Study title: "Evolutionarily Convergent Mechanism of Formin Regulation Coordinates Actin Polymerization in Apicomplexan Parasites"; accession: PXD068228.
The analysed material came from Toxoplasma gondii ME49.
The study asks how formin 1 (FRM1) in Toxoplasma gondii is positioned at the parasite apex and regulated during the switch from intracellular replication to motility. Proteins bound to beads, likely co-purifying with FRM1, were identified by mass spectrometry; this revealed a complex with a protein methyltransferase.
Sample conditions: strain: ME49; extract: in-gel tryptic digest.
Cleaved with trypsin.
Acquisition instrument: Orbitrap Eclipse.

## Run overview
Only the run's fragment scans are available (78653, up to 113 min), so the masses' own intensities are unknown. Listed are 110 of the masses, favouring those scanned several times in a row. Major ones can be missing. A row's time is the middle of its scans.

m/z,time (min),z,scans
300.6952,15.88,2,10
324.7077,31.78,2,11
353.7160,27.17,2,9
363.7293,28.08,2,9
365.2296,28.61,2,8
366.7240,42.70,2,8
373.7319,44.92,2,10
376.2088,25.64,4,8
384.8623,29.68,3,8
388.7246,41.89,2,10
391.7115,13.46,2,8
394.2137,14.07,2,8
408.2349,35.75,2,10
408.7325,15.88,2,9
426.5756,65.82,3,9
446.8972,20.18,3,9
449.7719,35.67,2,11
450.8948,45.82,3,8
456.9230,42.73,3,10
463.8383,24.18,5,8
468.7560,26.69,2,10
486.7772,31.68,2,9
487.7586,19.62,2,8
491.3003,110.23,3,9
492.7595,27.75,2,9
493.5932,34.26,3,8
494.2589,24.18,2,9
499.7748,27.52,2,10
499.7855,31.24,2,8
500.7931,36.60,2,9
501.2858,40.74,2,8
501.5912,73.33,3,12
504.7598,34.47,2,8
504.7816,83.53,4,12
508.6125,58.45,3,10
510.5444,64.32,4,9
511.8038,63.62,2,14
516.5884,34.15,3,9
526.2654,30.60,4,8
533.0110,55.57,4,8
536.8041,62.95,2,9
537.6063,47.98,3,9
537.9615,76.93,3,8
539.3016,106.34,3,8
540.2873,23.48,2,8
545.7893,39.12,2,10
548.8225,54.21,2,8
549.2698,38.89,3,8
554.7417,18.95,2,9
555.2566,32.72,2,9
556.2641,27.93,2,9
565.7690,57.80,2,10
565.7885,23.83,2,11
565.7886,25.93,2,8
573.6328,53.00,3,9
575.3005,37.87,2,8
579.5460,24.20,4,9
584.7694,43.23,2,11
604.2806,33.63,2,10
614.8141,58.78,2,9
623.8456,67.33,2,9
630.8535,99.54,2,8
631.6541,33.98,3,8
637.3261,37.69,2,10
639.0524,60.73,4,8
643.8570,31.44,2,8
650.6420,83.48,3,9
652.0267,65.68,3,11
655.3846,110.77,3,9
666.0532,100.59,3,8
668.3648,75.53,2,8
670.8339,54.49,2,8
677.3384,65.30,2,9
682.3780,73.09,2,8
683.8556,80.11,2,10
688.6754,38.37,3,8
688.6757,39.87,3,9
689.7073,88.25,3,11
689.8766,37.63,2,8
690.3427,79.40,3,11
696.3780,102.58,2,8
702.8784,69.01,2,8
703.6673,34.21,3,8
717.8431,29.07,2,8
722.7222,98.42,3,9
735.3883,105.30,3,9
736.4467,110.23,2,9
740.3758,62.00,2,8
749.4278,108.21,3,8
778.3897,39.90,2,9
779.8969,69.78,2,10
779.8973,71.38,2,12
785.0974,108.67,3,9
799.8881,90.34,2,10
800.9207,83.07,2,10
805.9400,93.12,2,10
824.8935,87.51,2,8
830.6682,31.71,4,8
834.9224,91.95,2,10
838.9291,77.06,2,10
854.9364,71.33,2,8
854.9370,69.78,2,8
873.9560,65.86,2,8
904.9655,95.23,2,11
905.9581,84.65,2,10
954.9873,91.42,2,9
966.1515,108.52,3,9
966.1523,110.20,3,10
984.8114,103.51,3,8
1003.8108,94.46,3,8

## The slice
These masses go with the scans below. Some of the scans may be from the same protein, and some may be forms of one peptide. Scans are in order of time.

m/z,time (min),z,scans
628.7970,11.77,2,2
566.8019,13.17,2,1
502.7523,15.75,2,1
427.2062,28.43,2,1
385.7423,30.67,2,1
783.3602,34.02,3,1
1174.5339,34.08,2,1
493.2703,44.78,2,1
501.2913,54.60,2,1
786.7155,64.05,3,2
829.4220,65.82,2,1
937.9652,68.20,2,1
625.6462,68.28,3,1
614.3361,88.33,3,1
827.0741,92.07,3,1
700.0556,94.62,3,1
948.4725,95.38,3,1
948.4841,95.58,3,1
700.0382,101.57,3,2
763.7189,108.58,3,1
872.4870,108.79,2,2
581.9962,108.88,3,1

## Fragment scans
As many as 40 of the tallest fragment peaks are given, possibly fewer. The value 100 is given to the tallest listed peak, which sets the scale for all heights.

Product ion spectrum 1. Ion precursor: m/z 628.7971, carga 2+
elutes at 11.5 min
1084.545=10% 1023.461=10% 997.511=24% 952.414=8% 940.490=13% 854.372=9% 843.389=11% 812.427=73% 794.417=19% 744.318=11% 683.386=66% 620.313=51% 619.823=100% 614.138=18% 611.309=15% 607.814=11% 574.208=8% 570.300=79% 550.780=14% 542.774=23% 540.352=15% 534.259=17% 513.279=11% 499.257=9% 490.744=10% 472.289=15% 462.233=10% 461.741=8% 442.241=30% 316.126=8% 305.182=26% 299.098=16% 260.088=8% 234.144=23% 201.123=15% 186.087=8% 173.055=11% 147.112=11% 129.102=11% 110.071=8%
Proposed peptide: GDSGQELGAHASK (confident)
Protein: Uncharacterized protein (TGME49_243460, S8FA25)
Ion assignments: 147.112 y1 | 234.144 y2 | 305.182 y3 | 442.241 y4 | 513.279 y5 | 570.300 y6 | 683.386 y7 | 812.427 y8 | 940.490 y9 | 997.511 y10 | 499.257 y10^2 | 1084.545 y11 | 542.774 y11^2 | 173.055 b2 | 260.088 b3 | 574.208 b6 | 744.318 b8 | 952.414 b10 | 1023.461 b11 | 129.102 y1-18 | 794.417 y8-18 | 461.741 y9-18^2 | 462.233 y9-17^2 | 490.744 y10-17^2 | 534.259 y11-17^2 | 299.098 b4-18 | 186.087 int(GQ) | 110.071 immonium H

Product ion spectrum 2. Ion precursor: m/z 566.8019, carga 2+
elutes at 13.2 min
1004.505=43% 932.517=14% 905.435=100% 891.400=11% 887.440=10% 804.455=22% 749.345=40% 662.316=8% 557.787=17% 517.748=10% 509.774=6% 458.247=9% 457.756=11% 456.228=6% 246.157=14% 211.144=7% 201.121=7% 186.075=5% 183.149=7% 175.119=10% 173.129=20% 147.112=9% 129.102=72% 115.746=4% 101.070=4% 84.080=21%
Proposed peptide: KVGVSSAEEAR (confident)
Protein: Uncharacterized protein (TGME49_243460, S8FA25)
Ion assignments: 175.119 y1 | 246.157 y2 | 662.316 y6 | 749.345 y7 | 905.435 y9 | 1004.505 y10 | 211.144 b2-17 | 84.080 immonium K-17

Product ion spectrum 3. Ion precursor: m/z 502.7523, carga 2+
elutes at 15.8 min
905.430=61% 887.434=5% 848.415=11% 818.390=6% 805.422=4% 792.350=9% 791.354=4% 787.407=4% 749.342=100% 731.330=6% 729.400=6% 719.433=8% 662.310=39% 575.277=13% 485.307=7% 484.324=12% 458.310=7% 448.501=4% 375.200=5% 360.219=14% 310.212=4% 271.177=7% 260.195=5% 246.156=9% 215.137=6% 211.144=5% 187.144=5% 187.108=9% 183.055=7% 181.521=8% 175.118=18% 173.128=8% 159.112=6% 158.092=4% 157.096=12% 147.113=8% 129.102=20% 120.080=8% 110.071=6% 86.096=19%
Relative to scan 2, this peptide measures about 128.10 Da lighter. Shared peaks include scan 2's y1, y2, y6, y7 and y9.
Proposed peptide: VGVSSAEEAR (confident)
Protein: Uncharacterized protein (TGME49_243460, S8FA25)
Ion assignments: 175.118 y1 | 246.156 y2 | 375.200 y3 | 575.277 y5 | 662.310 y6 | 749.342 y7 | 848.415 y8 | 905.430 y9 | 157.096 b2 | 158.092 y1-17 | 731.330 y7-18 | 887.434 y9-18 | 129.102 a2 | 159.112 int(VS-28) | 187.108 int(VS)

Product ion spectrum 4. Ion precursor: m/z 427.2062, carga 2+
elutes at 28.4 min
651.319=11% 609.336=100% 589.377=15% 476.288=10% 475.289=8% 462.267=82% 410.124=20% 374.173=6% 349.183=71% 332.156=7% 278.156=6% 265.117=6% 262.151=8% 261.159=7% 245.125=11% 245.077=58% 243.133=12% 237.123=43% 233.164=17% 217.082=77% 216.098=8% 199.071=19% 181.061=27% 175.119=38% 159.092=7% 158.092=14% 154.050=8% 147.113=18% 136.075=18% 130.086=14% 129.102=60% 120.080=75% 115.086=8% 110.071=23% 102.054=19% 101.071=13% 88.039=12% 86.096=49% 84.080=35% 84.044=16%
Proposed peptide: DEFLSSR (confident)
Protein: Uncharacterized protein (TGME49_243460, S8FA25)
Ion assignments: 175.119 y1 | 262.151 y2 | 349.183 y3 | 462.267 y4 | 609.336 y5 | 245.077 b2 | 158.092 y1-17 | 245.125 y2-17 | 332.156 y3-17 | 88.039 a1 | 217.082 a2 | 233.164 int(FL-28) | 261.159 int(FL) | 84.044 immonium E-18 | 86.096 immonium L/I | 102.054 immonium E | 120.080 immonium F

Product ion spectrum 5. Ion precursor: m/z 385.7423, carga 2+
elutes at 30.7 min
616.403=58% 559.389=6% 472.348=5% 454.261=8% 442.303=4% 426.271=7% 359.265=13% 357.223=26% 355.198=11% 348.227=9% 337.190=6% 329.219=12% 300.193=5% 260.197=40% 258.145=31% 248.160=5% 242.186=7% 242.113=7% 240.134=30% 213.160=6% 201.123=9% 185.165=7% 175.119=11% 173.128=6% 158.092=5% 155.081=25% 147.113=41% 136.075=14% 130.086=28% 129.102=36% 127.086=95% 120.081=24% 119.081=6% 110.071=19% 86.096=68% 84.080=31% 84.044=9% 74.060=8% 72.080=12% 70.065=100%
Proposed peptide: GPGSLVLK (confident)
Protein: Uncharacterized protein (TGME49_243460, S8FA25)
Ion assignments: 147.113 y1 | 260.197 y2 | 359.265 y3 | 472.348 y4 | 616.403 y6 | 155.081 b2 | 129.102 y1-18 | 130.086 y1-17 | 242.186 y2-18 | 300.193 y6-17^2 | 348.227 y7-18^2 | 127.086 a2 | 173.128 int(SL-28) | 185.165 int(LV-28) | 201.123 int(SL) | 213.160 int(LV) | 240.134 int(GSL-18) | 242.113 int(PGS) | 258.145 int(GSL) | 355.198 int(PGSL) | 70.065 immonium P | 72.080 immonium V | 84.080 immonium K-17 | 86.096 immonium L/I

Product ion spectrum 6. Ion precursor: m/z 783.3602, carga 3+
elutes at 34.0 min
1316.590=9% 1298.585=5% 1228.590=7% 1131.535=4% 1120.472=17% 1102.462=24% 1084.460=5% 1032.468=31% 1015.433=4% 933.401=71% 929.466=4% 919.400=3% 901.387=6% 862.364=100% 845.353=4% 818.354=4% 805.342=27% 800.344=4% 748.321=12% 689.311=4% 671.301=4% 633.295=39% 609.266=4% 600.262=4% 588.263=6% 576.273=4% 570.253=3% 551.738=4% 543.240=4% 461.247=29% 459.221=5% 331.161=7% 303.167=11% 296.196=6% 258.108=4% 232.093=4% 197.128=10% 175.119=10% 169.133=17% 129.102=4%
Proposed peptide: SSGVQETETGGSPVVAGGDGDSQAR (confident)
Protein: Uncharacterized protein (TGME49_243460, S8FA25)
Ion assignments: 175.119 y1 | 461.247 y4 | 576.273 y5 | 633.295 y6 | 748.321 y7 | 805.342 y8 | 862.364 y9 | 933.401 y10 | 1032.468 y11 | 1131.535 y12 | 1228.590 y13 | 232.093 b3 | 331.161 b4 | 459.221 b5 | 588.263 b6 | 689.311 b7 | 818.354 b8 | 919.400 b9 | 1120.472 b12 | 1316.590 b14 | 570.253 b6-18 | 671.301 b7-18 | 800.344 b8-18 | 901.387 b9-18 | 1015.433 b11-18 | 1102.462 b12-18 | 1298.585 b14-18 | 303.167 a4 | 169.133 int(PV-28) | 197.128 int(PV) | 258.108 int(QE) | 296.196 int(PVV)

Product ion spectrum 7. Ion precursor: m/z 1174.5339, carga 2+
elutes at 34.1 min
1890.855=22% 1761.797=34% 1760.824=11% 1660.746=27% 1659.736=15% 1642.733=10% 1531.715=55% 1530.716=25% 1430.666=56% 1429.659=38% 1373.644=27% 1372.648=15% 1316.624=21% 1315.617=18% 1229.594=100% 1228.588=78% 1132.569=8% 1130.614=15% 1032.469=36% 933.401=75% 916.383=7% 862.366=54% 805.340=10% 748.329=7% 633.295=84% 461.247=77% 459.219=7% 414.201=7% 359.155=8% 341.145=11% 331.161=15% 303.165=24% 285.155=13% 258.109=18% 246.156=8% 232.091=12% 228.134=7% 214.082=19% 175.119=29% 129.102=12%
Same neutral mass as scan 6, in a different charge state and at about the same time. Shared peaks include scan 6's y4, y6, y7, y8, y9, y10, y11 and y13.
Proposed peptide: SSGVQETETGGSPVVAGGDGDSQAR (confident)
Protein: Uncharacterized protein (TGME49_243460, S8FA25)
Ion assignments: 175.119 y1 | 246.156 y2 | 461.247 y4 | 633.295 y6 | 748.329 y7 | 805.340 y8 | 862.366 y9 | 933.401 y10 | 1032.469 y11 | 1228.588 y13 | 1315.617 y14 | 1372.648 y15 | 1429.659 y16 | 1530.716 y17 | 1659.736 y18 | 1760.824 y19 | 232.091 b3 | 331.161 b4 | 459.219 b5 | 916.383 y10-17 | 1642.733 y18-17 | 214.082 b3-18 | 303.165 a4 | 228.134 int(VQ) | 258.109 int(QE) | 285.155 int(GVQ) | 341.145 int(QET-18) | 359.155 int(QET) | 414.201 int(GVQE) | 1229.594 y13 isotope | 1316.624 y14 isotope | 1430.666 y16 isotope | 1660.746 y18 isotope

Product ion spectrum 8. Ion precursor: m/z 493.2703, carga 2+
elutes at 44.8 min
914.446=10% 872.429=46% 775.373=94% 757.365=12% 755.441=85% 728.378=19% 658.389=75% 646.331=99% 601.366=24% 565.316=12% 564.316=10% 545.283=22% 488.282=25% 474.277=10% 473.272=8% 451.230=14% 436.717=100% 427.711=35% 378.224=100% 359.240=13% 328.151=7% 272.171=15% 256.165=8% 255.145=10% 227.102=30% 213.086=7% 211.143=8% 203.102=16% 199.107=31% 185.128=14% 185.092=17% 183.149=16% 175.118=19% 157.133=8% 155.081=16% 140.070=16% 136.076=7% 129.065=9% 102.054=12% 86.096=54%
Proposed peptide: ETPGLEALR (confident)
Protein: Uncharacterized protein (TGME49_243460, S8FA25)
Ion assignments: 175.118 y1 | 359.240 y3 | 488.282 y4 | 601.366 y5 | 658.389 y6 | 755.441 y7 | 378.224 y7^2 | 328.151 b3 | 213.086 b2-18 | 102.054 a1 | 203.102 a2 | 86.096 immonium L/I
Probably co-isolated: LPETSWPR, 2+, precursor 493.26. Ions: 211.143 b2 | 272.171 y2 | 545.283 y4 | 646.331 y5 | 775.373 y6 | 872.429 y7

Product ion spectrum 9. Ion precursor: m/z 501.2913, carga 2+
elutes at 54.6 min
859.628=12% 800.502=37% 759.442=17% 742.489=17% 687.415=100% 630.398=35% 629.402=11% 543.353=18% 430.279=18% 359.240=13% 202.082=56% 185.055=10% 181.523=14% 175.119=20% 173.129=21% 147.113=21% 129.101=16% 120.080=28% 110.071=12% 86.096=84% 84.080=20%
Proposed peptide: SNLGSLAALR (confident)
Protein: Uncharacterized protein (TGME49_243460, S8FA25)
Ion assignments: 175.119 y1 | 359.240 y3 | 430.279 y4 | 543.353 y5 | 630.398 y6 | 687.415 y7 | 800.502 y8 | 202.082 b2 | 185.055 b2-17 | 86.096 immonium L/I

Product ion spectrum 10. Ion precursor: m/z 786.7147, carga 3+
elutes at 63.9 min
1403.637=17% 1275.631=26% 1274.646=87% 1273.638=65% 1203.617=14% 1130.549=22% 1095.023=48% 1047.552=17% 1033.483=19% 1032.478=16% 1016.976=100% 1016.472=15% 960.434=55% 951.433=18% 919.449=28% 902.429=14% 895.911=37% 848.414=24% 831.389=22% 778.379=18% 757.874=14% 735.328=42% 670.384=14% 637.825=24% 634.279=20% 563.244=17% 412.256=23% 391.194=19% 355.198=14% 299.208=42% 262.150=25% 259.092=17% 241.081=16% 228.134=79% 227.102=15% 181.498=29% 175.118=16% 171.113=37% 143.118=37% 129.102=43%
Proposed peptide: VAGVLEEEEEPEKALTAGDESR (confident)
Protein: Uncharacterized protein (TGME49_243460, S8FA25)
Ion assignments: 175.118 y1 | 262.150 y2 | 391.194 y3 | 563.244 y5 | 634.279 y6 | 735.328 y7 | 848.414 y8 | 919.449 y9 | 1047.552 y10 | 1273.638 y12 | 1016.472 y18^2 | 171.113 b2 | 228.134 b3 | 831.389 y8-17 | 902.429 y9-17 | 143.118 a2 | 227.102 int(EP) | 241.081 int(EE-18) | 259.092 int(EE) | 355.198 int(PEK) | 1274.646 y12 isotope

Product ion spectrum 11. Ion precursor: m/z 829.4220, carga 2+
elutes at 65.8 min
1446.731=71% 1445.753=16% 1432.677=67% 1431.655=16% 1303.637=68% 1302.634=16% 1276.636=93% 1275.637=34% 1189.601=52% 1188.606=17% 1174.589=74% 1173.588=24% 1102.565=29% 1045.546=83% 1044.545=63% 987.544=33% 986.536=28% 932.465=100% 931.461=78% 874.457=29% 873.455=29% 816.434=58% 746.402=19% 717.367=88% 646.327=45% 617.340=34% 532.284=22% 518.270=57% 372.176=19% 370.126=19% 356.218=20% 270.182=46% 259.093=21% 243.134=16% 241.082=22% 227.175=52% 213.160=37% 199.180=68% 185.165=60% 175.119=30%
Proposed peptide: LLEEELDVANSAQAR (confident)
Protein: Uncharacterized protein (TGME49_243460, S8FA25)
Ion assignments: 175.119 y1 | 532.284 y5 | 646.327 y6 | 717.367 y7 | 816.434 y8 | 931.461 y9 | 1044.545 y10 | 1173.588 y11 | 1302.634 y12 | 227.175 b2 | 356.218 b3 | 199.180 a2 | 372.176 int(LEE)

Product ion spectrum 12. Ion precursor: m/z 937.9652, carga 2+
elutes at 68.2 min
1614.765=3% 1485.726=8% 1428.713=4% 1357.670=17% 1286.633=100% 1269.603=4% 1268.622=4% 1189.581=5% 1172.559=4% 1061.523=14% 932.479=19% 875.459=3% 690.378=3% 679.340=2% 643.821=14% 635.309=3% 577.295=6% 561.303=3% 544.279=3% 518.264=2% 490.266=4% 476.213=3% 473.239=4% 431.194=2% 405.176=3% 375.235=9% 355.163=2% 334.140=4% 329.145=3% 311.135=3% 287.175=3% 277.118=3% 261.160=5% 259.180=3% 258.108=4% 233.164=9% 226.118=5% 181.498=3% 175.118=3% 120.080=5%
Proposed peptide: LFEGAAPQEGGQLSDLSR (confident)
Protein: Uncharacterized protein (TGME49_243460, S8FA25)
Ion assignments: 175.118 y1 | 375.235 y3 | 490.266 y4 | 577.295 y5 | 690.378 y6 | 875.459 y8 | 932.479 y9 | 1061.523 y10 | 1189.581 y11 | 1286.633 y12 | 643.821 y12^2 | 1357.670 y13 | 679.340 y13^2 | 1428.713 y14 | 1485.726 y15 | 1614.765 y16 | 261.160 b2 | 518.264 b5 | 473.239 y4-17 | 1172.559 y11-17 | 1268.622 y12-18 | 1269.603 y12-17 | 635.309 y12-17^2 | 233.164 a2 | 226.118 int(PQ) | 258.108 int(QE) | 277.118 int(FE) | 329.145 int(EGAA) | 334.140 int(FEG) | 355.163 int(PQE) | 405.176 int(FEGA) | 120.080 immonium F

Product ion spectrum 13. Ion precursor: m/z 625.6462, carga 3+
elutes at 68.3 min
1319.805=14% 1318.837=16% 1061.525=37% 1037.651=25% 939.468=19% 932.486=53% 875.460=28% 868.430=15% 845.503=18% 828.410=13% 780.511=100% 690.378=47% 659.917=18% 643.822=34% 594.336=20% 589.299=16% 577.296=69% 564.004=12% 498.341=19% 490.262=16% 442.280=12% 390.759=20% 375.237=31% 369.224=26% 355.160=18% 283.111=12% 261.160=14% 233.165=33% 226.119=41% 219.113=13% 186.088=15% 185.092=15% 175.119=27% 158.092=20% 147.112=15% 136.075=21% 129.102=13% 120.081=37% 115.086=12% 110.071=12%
Same neutral mass as scan 12, at another charge and at about the same time. Shared peaks include that scan's y3, y4, y5, y6, y8, y9, y10 and y12^2.
Proposed peptide: LFEGAAPQEGGQLSDLSR (confident)
Protein: Uncharacterized protein (TGME49_243460, S8FA25)
Ion assignments: 175.119 y1 | 375.237 y3 | 490.262 y4 | 577.296 y5 | 690.378 y6 | 875.460 y8 | 932.486 y9 | 1061.525 y10 | 643.822 y12^2 | 261.160 b2 | 589.299 b6 | 158.092 y1-17 | 233.165 a2 | 186.088 int(GQ) | 226.119 int(PQ) | 355.160 int(PQE) | 120.081 immonium F

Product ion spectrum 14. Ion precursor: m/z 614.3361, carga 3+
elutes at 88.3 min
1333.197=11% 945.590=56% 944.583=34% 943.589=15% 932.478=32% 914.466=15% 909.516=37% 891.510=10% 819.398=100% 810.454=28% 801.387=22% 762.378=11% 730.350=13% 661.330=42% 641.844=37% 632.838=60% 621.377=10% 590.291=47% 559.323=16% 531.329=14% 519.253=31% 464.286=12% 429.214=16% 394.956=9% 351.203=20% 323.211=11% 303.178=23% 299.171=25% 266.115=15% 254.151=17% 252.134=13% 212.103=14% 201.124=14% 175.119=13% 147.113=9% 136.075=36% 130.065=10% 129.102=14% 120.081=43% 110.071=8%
Proposed peptide: QGLFLPPGVLGTAASEQR (confident)
Protein: Uncharacterized protein (TGME49_243460, S8FA25)
Ion assignments: 175.119 y1 | 303.178 y2 | 519.253 y4 | 590.291 y5 | 661.330 y6 | 762.378 y7 | 819.398 y8 | 932.478 y9 | 641.844 y13^2 | 299.171 b3 | 559.323 b5 | 810.454 b8 | 909.516 b9 | 801.387 y8-18 | 914.466 y9-18 | 632.838 y13-18^2 | 429.214 b4-17 | 891.510 b9-18 | 531.329 a5 | 252.134 int(PPG) | 254.151 int(PGV) | 351.203 int(PPGV) | 464.286 int(PPGVL) | 120.081 immonium F

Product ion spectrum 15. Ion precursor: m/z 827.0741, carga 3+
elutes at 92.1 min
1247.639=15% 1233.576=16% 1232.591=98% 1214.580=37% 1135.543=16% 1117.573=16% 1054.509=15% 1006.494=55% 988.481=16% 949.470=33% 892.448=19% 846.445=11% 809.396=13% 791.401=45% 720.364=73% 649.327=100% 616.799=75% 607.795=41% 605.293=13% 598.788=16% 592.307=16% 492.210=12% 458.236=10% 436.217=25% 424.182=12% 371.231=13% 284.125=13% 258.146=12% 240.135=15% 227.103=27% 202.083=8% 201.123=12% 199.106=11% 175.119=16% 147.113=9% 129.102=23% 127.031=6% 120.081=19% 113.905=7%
Proposed peptide: GFSEALGSLLSGGAPEGGTAAGGVSSSR (confident)
Protein: Uncharacterized protein (TGME49_243460, S8FA25)
Ion assignments: 175.119 y1 | 436.217 y4 | 592.307 y6 | 649.327 y7 | 720.364 y8 | 791.401 y9 | 892.448 y10 | 949.470 y11 | 1006.494 y12 | 1135.543 y13 | 1232.591 y14 | 616.799 y14^2 | 809.396 y19^2 | 492.210 b5 | 605.293 b6 | 1247.639 b14 | 988.481 y12-18 | 1214.580 y14-18 | 607.795 y14-18^2 | 199.106 int(PE-28) | 201.123 int(SL) | 202.083 int(SGG) | 227.103 int(PE) | 240.135 int(LGS-18) | 258.146 int(LGS) | 284.125 int(PEG) | 371.231 int(LGSL) | 120.081 immonium F

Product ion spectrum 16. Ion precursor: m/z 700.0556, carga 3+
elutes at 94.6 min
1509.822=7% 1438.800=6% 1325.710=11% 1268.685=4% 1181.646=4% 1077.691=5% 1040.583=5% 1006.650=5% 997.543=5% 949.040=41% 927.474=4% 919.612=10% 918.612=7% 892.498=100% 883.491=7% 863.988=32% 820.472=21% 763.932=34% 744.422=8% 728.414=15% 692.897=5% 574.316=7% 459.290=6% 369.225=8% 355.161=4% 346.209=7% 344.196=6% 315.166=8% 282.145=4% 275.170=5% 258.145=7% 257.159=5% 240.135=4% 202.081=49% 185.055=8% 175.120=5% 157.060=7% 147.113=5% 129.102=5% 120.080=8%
Proposed peptide: SNLGSLAALREELGLDLAQK (confident)
Protein: Uncharacterized protein (TGME49_243460, S8FA25)
Ion assignments: 147.113 y1 | 275.170 y2 | 346.209 y3 | 459.290 y4 | 574.316 y5 | 744.422 y7 | 692.897 y12^2 | 728.414 y13^2 | 763.932 y14^2 | 820.472 y15^2 | 863.988 y16^2 | 892.498 y17^2 | 949.040 y18^2 | 202.081 b2 | 315.166 b3 | 129.102 y1-18 | 257.159 y2-18 | 258.145 y2-17 | 1438.800 y13-17 | 1509.822 y14-17 | 883.491 y17-18^2 | 997.543 y19-17^2 | 185.055 b2-17 | 355.161 b4-17

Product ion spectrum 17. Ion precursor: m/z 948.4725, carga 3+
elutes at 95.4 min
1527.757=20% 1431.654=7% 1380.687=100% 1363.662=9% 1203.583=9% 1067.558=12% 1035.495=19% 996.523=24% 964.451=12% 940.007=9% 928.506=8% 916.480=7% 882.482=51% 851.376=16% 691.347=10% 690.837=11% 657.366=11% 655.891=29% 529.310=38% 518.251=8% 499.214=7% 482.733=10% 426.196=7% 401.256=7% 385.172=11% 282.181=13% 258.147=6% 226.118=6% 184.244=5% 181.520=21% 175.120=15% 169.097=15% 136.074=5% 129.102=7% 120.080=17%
Proposed peptide: FSAC[+57.0215]SGAAVLAPALFPSEANPQQPLGSR (probable)
Protein: Uncharacterized protein (TGME49_243460, S8FA25)
Ion assignments: 175.120 y1 | 529.310 y5 | 657.366 y6 | 882.482 y8 | 996.523 y9 | 1067.558 y10 | 1380.687 y13 | 1527.757 y14 | 851.376 b9 | 964.451 b10 | 1035.495 b11 | 1203.583 b13 | 1363.662 y13-17 | 169.097 int(AP) | 226.118 int(PQ) | 258.147 int(LGS) | 282.181 int(LAP) | 385.172 int(PSEA) | 499.214 int(PSEAN) | 120.080 immonium F

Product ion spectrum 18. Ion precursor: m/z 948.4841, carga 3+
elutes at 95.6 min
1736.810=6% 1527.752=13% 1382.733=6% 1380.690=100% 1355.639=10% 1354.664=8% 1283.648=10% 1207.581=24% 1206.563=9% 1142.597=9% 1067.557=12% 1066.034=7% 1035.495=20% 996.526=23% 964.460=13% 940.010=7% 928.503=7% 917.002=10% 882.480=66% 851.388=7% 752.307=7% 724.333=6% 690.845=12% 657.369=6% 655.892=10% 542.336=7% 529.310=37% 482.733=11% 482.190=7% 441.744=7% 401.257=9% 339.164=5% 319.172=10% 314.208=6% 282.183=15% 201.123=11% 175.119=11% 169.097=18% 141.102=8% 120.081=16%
Same precursor as scan 17 and at about the same time. Recurring here: scan 17's y1, y5, y6, y8, y9, y10, y13 and y14.
Proposed peptide: FSAC[+57.0215]SGAAVLAPALFPSEANPQQPLGSR (probable)
Protein: Uncharacterized protein (TGME49_243460, S8FA25)
Ion assignments: 175.119 y1 | 319.172 y3 | 529.310 y5 | 657.369 y6 | 882.480 y8 | 441.744 y8^2 | 996.526 y9 | 1067.557 y10 | 1283.648 y12 | 1380.690 y13 | 690.845 y13^2 | 1527.752 y14 | 752.307 b8 | 964.460 b10 | 1035.495 b11 | 141.102 int(AP-28) | 169.097 int(AP) | 282.183 int(LAP) | 120.081 immonium F

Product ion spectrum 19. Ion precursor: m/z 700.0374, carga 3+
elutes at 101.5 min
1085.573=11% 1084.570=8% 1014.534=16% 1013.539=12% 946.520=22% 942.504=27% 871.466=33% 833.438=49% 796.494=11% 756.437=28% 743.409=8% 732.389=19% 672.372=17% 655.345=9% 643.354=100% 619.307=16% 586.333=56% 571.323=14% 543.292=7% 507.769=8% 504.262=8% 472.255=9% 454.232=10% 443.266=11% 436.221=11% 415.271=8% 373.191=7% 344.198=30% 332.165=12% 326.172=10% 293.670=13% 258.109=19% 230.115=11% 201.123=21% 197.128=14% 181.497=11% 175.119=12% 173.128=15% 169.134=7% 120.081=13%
Proposed peptide: SLMLQVAEAAAAADIGPGASVR (confident)
Protein: Uncharacterized protein (TGME49_243460, S8FA25)
Ion assignments: 175.119 y1 | 586.333 y6 | 293.670 y6^2 | 643.354 y7 | 756.437 y8 | 871.466 y9 | 942.504 y10 | 1013.539 y11 | 1084.570 y12 | 201.123 b2 | 332.165 b3 | 672.372 b6 | 743.409 b7 | 1014.534 b10 | 1085.573 b11 | 344.198 y3-17 | 472.255 y5-17 | 655.345 b6-17 | 173.128 a2 | 258.109 int(AAD) | 373.191 int(MLQ)

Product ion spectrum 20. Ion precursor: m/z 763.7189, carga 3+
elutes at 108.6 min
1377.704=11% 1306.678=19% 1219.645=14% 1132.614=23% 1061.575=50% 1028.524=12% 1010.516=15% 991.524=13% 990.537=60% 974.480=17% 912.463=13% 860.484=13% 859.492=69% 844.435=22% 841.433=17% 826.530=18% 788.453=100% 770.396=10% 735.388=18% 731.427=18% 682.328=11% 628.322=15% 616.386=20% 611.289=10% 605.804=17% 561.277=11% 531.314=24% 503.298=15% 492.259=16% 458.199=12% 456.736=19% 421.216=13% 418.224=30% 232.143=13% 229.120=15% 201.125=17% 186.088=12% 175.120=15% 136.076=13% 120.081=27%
Proposed peptide: ANSNAAVAAAAASSAAMAGSLLWGR (confident)
Protein: Uncharacterized protein (TGME49_243460, S8FA25)
Ion assignments: 175.120 y1 | 232.143 y2 | 418.224 y3 | 531.314 y4 | 731.427 y6 | 788.453 y7 | 859.492 y8 | 990.537 y9 | 1061.575 y10 | 1132.614 y11 | 1219.645 y12 | 1306.678 y13 | 1377.704 y14 | 186.088 b2 | 458.199 b5 | 628.322 b7 | 770.396 b9 | 841.433 b10 | 912.463 b11 | 611.289 b7-17 | 682.328 b8-17 | 201.125 int(SL)

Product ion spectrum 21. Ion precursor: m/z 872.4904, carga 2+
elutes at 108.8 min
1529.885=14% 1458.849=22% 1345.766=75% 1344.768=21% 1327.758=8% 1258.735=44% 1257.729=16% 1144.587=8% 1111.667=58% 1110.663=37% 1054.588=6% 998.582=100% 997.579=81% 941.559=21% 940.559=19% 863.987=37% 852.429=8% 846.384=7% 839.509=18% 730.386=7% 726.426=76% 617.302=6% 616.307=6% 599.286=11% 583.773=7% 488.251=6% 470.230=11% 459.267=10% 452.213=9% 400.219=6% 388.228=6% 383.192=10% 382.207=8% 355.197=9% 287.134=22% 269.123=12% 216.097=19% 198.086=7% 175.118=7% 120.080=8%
Proposed peptide: QSALSFLGTLPGIAGVGR (confident)
Protein: Uncharacterized protein (TGME49_243460, S8FA25)
Ion assignments: 175.118 y1 | 388.228 y4 | 459.267 y5 | 726.426 y8 | 839.509 y9 | 940.559 y10 | 997.579 y11 | 1110.663 y12 | 1257.729 y13 | 1344.768 y14 | 216.097 b2 | 287.134 b3 | 400.219 b4 | 198.086 b2-18 | 269.123 b3-18 | 382.207 b4-18 | 383.192 b4-17 | 616.307 b6-18 | 120.080 immonium F | 941.559 y10 isotope | 998.582 y11 isotope

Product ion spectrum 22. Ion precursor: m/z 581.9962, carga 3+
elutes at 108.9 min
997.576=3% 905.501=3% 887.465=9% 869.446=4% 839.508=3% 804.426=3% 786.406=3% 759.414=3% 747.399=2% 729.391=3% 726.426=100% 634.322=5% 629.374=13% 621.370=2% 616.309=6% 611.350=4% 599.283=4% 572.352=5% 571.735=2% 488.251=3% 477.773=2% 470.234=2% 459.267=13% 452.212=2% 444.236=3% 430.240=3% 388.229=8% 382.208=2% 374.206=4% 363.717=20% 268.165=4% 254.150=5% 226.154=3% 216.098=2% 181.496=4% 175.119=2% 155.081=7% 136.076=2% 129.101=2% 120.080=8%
The same neutral mass as scan 21, in a different charge state and at about the same time. Shared peaks include scan 21's b2, y1, y4, y5, y8, y9 and y11.
Proposed peptide: QSALSFLGTLPGIAGVGR (confident)
Protein: Uncharacterized protein (TGME49_243460, S8FA25)
Ion assignments: 175.119 y1 | 388.229 y4 | 459.267 y5 | 572.352 y6 | 629.374 y7 | 726.426 y8 | 363.717 y8^2 | 839.508 y9 | 997.576 y11 | 216.098 b2 | 634.322 b6 | 747.399 b7 | 804.426 b8 | 382.208 b4-18 | 616.309 b6-18 | 729.391 b7-18 | 887.465 b9-18 | 155.081 int(PG) | 268.165 int(LPG) | 120.080 immonium F

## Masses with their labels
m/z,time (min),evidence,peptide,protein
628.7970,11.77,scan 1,GDSGQELGAHASK,Uncharacterized protein (S8FA25)
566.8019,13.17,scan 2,KVGVSSAEEAR,Uncharacterized protein (S8FA25)
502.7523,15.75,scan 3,VGVSSAEEAR,Uncharacterized protein (S8FA25)
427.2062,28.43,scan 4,DEFLSSR,Uncharacterized protein (S8FA25)
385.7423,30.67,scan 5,GPGSLVLK,Uncharacterized protein (S8FA25)
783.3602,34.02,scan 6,SSGVQETETGGSPVVAGGDGDSQAR,Uncharacterized protein (S8FA25)
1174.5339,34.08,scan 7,SSGVQETETGGSPVVAGGDGDSQAR,Uncharacterized protein (S8FA25)
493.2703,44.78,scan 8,ETPGLEALR,Uncharacterized protein (S8FA25)
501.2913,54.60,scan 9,SNLGSLAALR,Uncharacterized protein (S8FA25)
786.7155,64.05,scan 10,VAGVLEEEEEPEKALTAGDESR,Uncharacterized protein (S8FA25)
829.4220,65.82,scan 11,LLEEELDVANSAQAR,Uncharacterized protein (S8FA25)
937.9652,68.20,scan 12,LFEGAAPQEGGQLSDLSR,Uncharacterized protein (S8FA25)
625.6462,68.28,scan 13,LFEGAAPQEGGQLSDLSR,Uncharacterized protein (S8FA25)
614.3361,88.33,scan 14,QGLFLPPGVLGTAASEQR,Uncharacterized protein (S8FA25)
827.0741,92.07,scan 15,GFSEALGSLLSGGAPEGGTAAGGVSSSR,Uncharacterized protein (S8FA25)
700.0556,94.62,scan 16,SNLGSLAALREELGLDLAQK,Uncharacterized protein (S8FA25)
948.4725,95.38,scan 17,FSAC[+57.0215]SGAAVLAPALFPSEANPQQPLGSR,Uncharacterized protein (S8FA25)
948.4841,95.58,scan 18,FSAC[+57.0215]SGAAVLAPALFPSEANPQQPLGSR,Uncharacterized protein (S8FA25)
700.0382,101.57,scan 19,SLMLQVAEAAAAADIGPGASVR,Uncharacterized protein (S8FA25)
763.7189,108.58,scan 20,ANSNAAVAAAAASSAAMAGSLLWGR,Uncharacterized protein (S8FA25)
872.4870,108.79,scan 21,QSALSFLGTLPGIAGVGR,Uncharacterized protein (S8FA25)
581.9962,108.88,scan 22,QSALSFLGTLPGIAGVGR,Uncharacterized protein (S8FA25)

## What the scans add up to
- Scans 1, 2, 3, 4, 5, 6, 7, 8, 9, 10, 11, 12, 13, 14, 15, 16, 17, 18, 19, 20, 21 and 22: 18 peptides of Uncharacterized protein (TGME49_243460, S8FA25). These scans cover residues 1026-1043, 1062-1081, 1172-1178, 1204-1216, 1220-1252, 1261-1282, 1416-1440, 1492-1502, 1558-1574, 1582-1606, 1625-1642, 1657-1712 and 1888-1909 of its 2011 residues.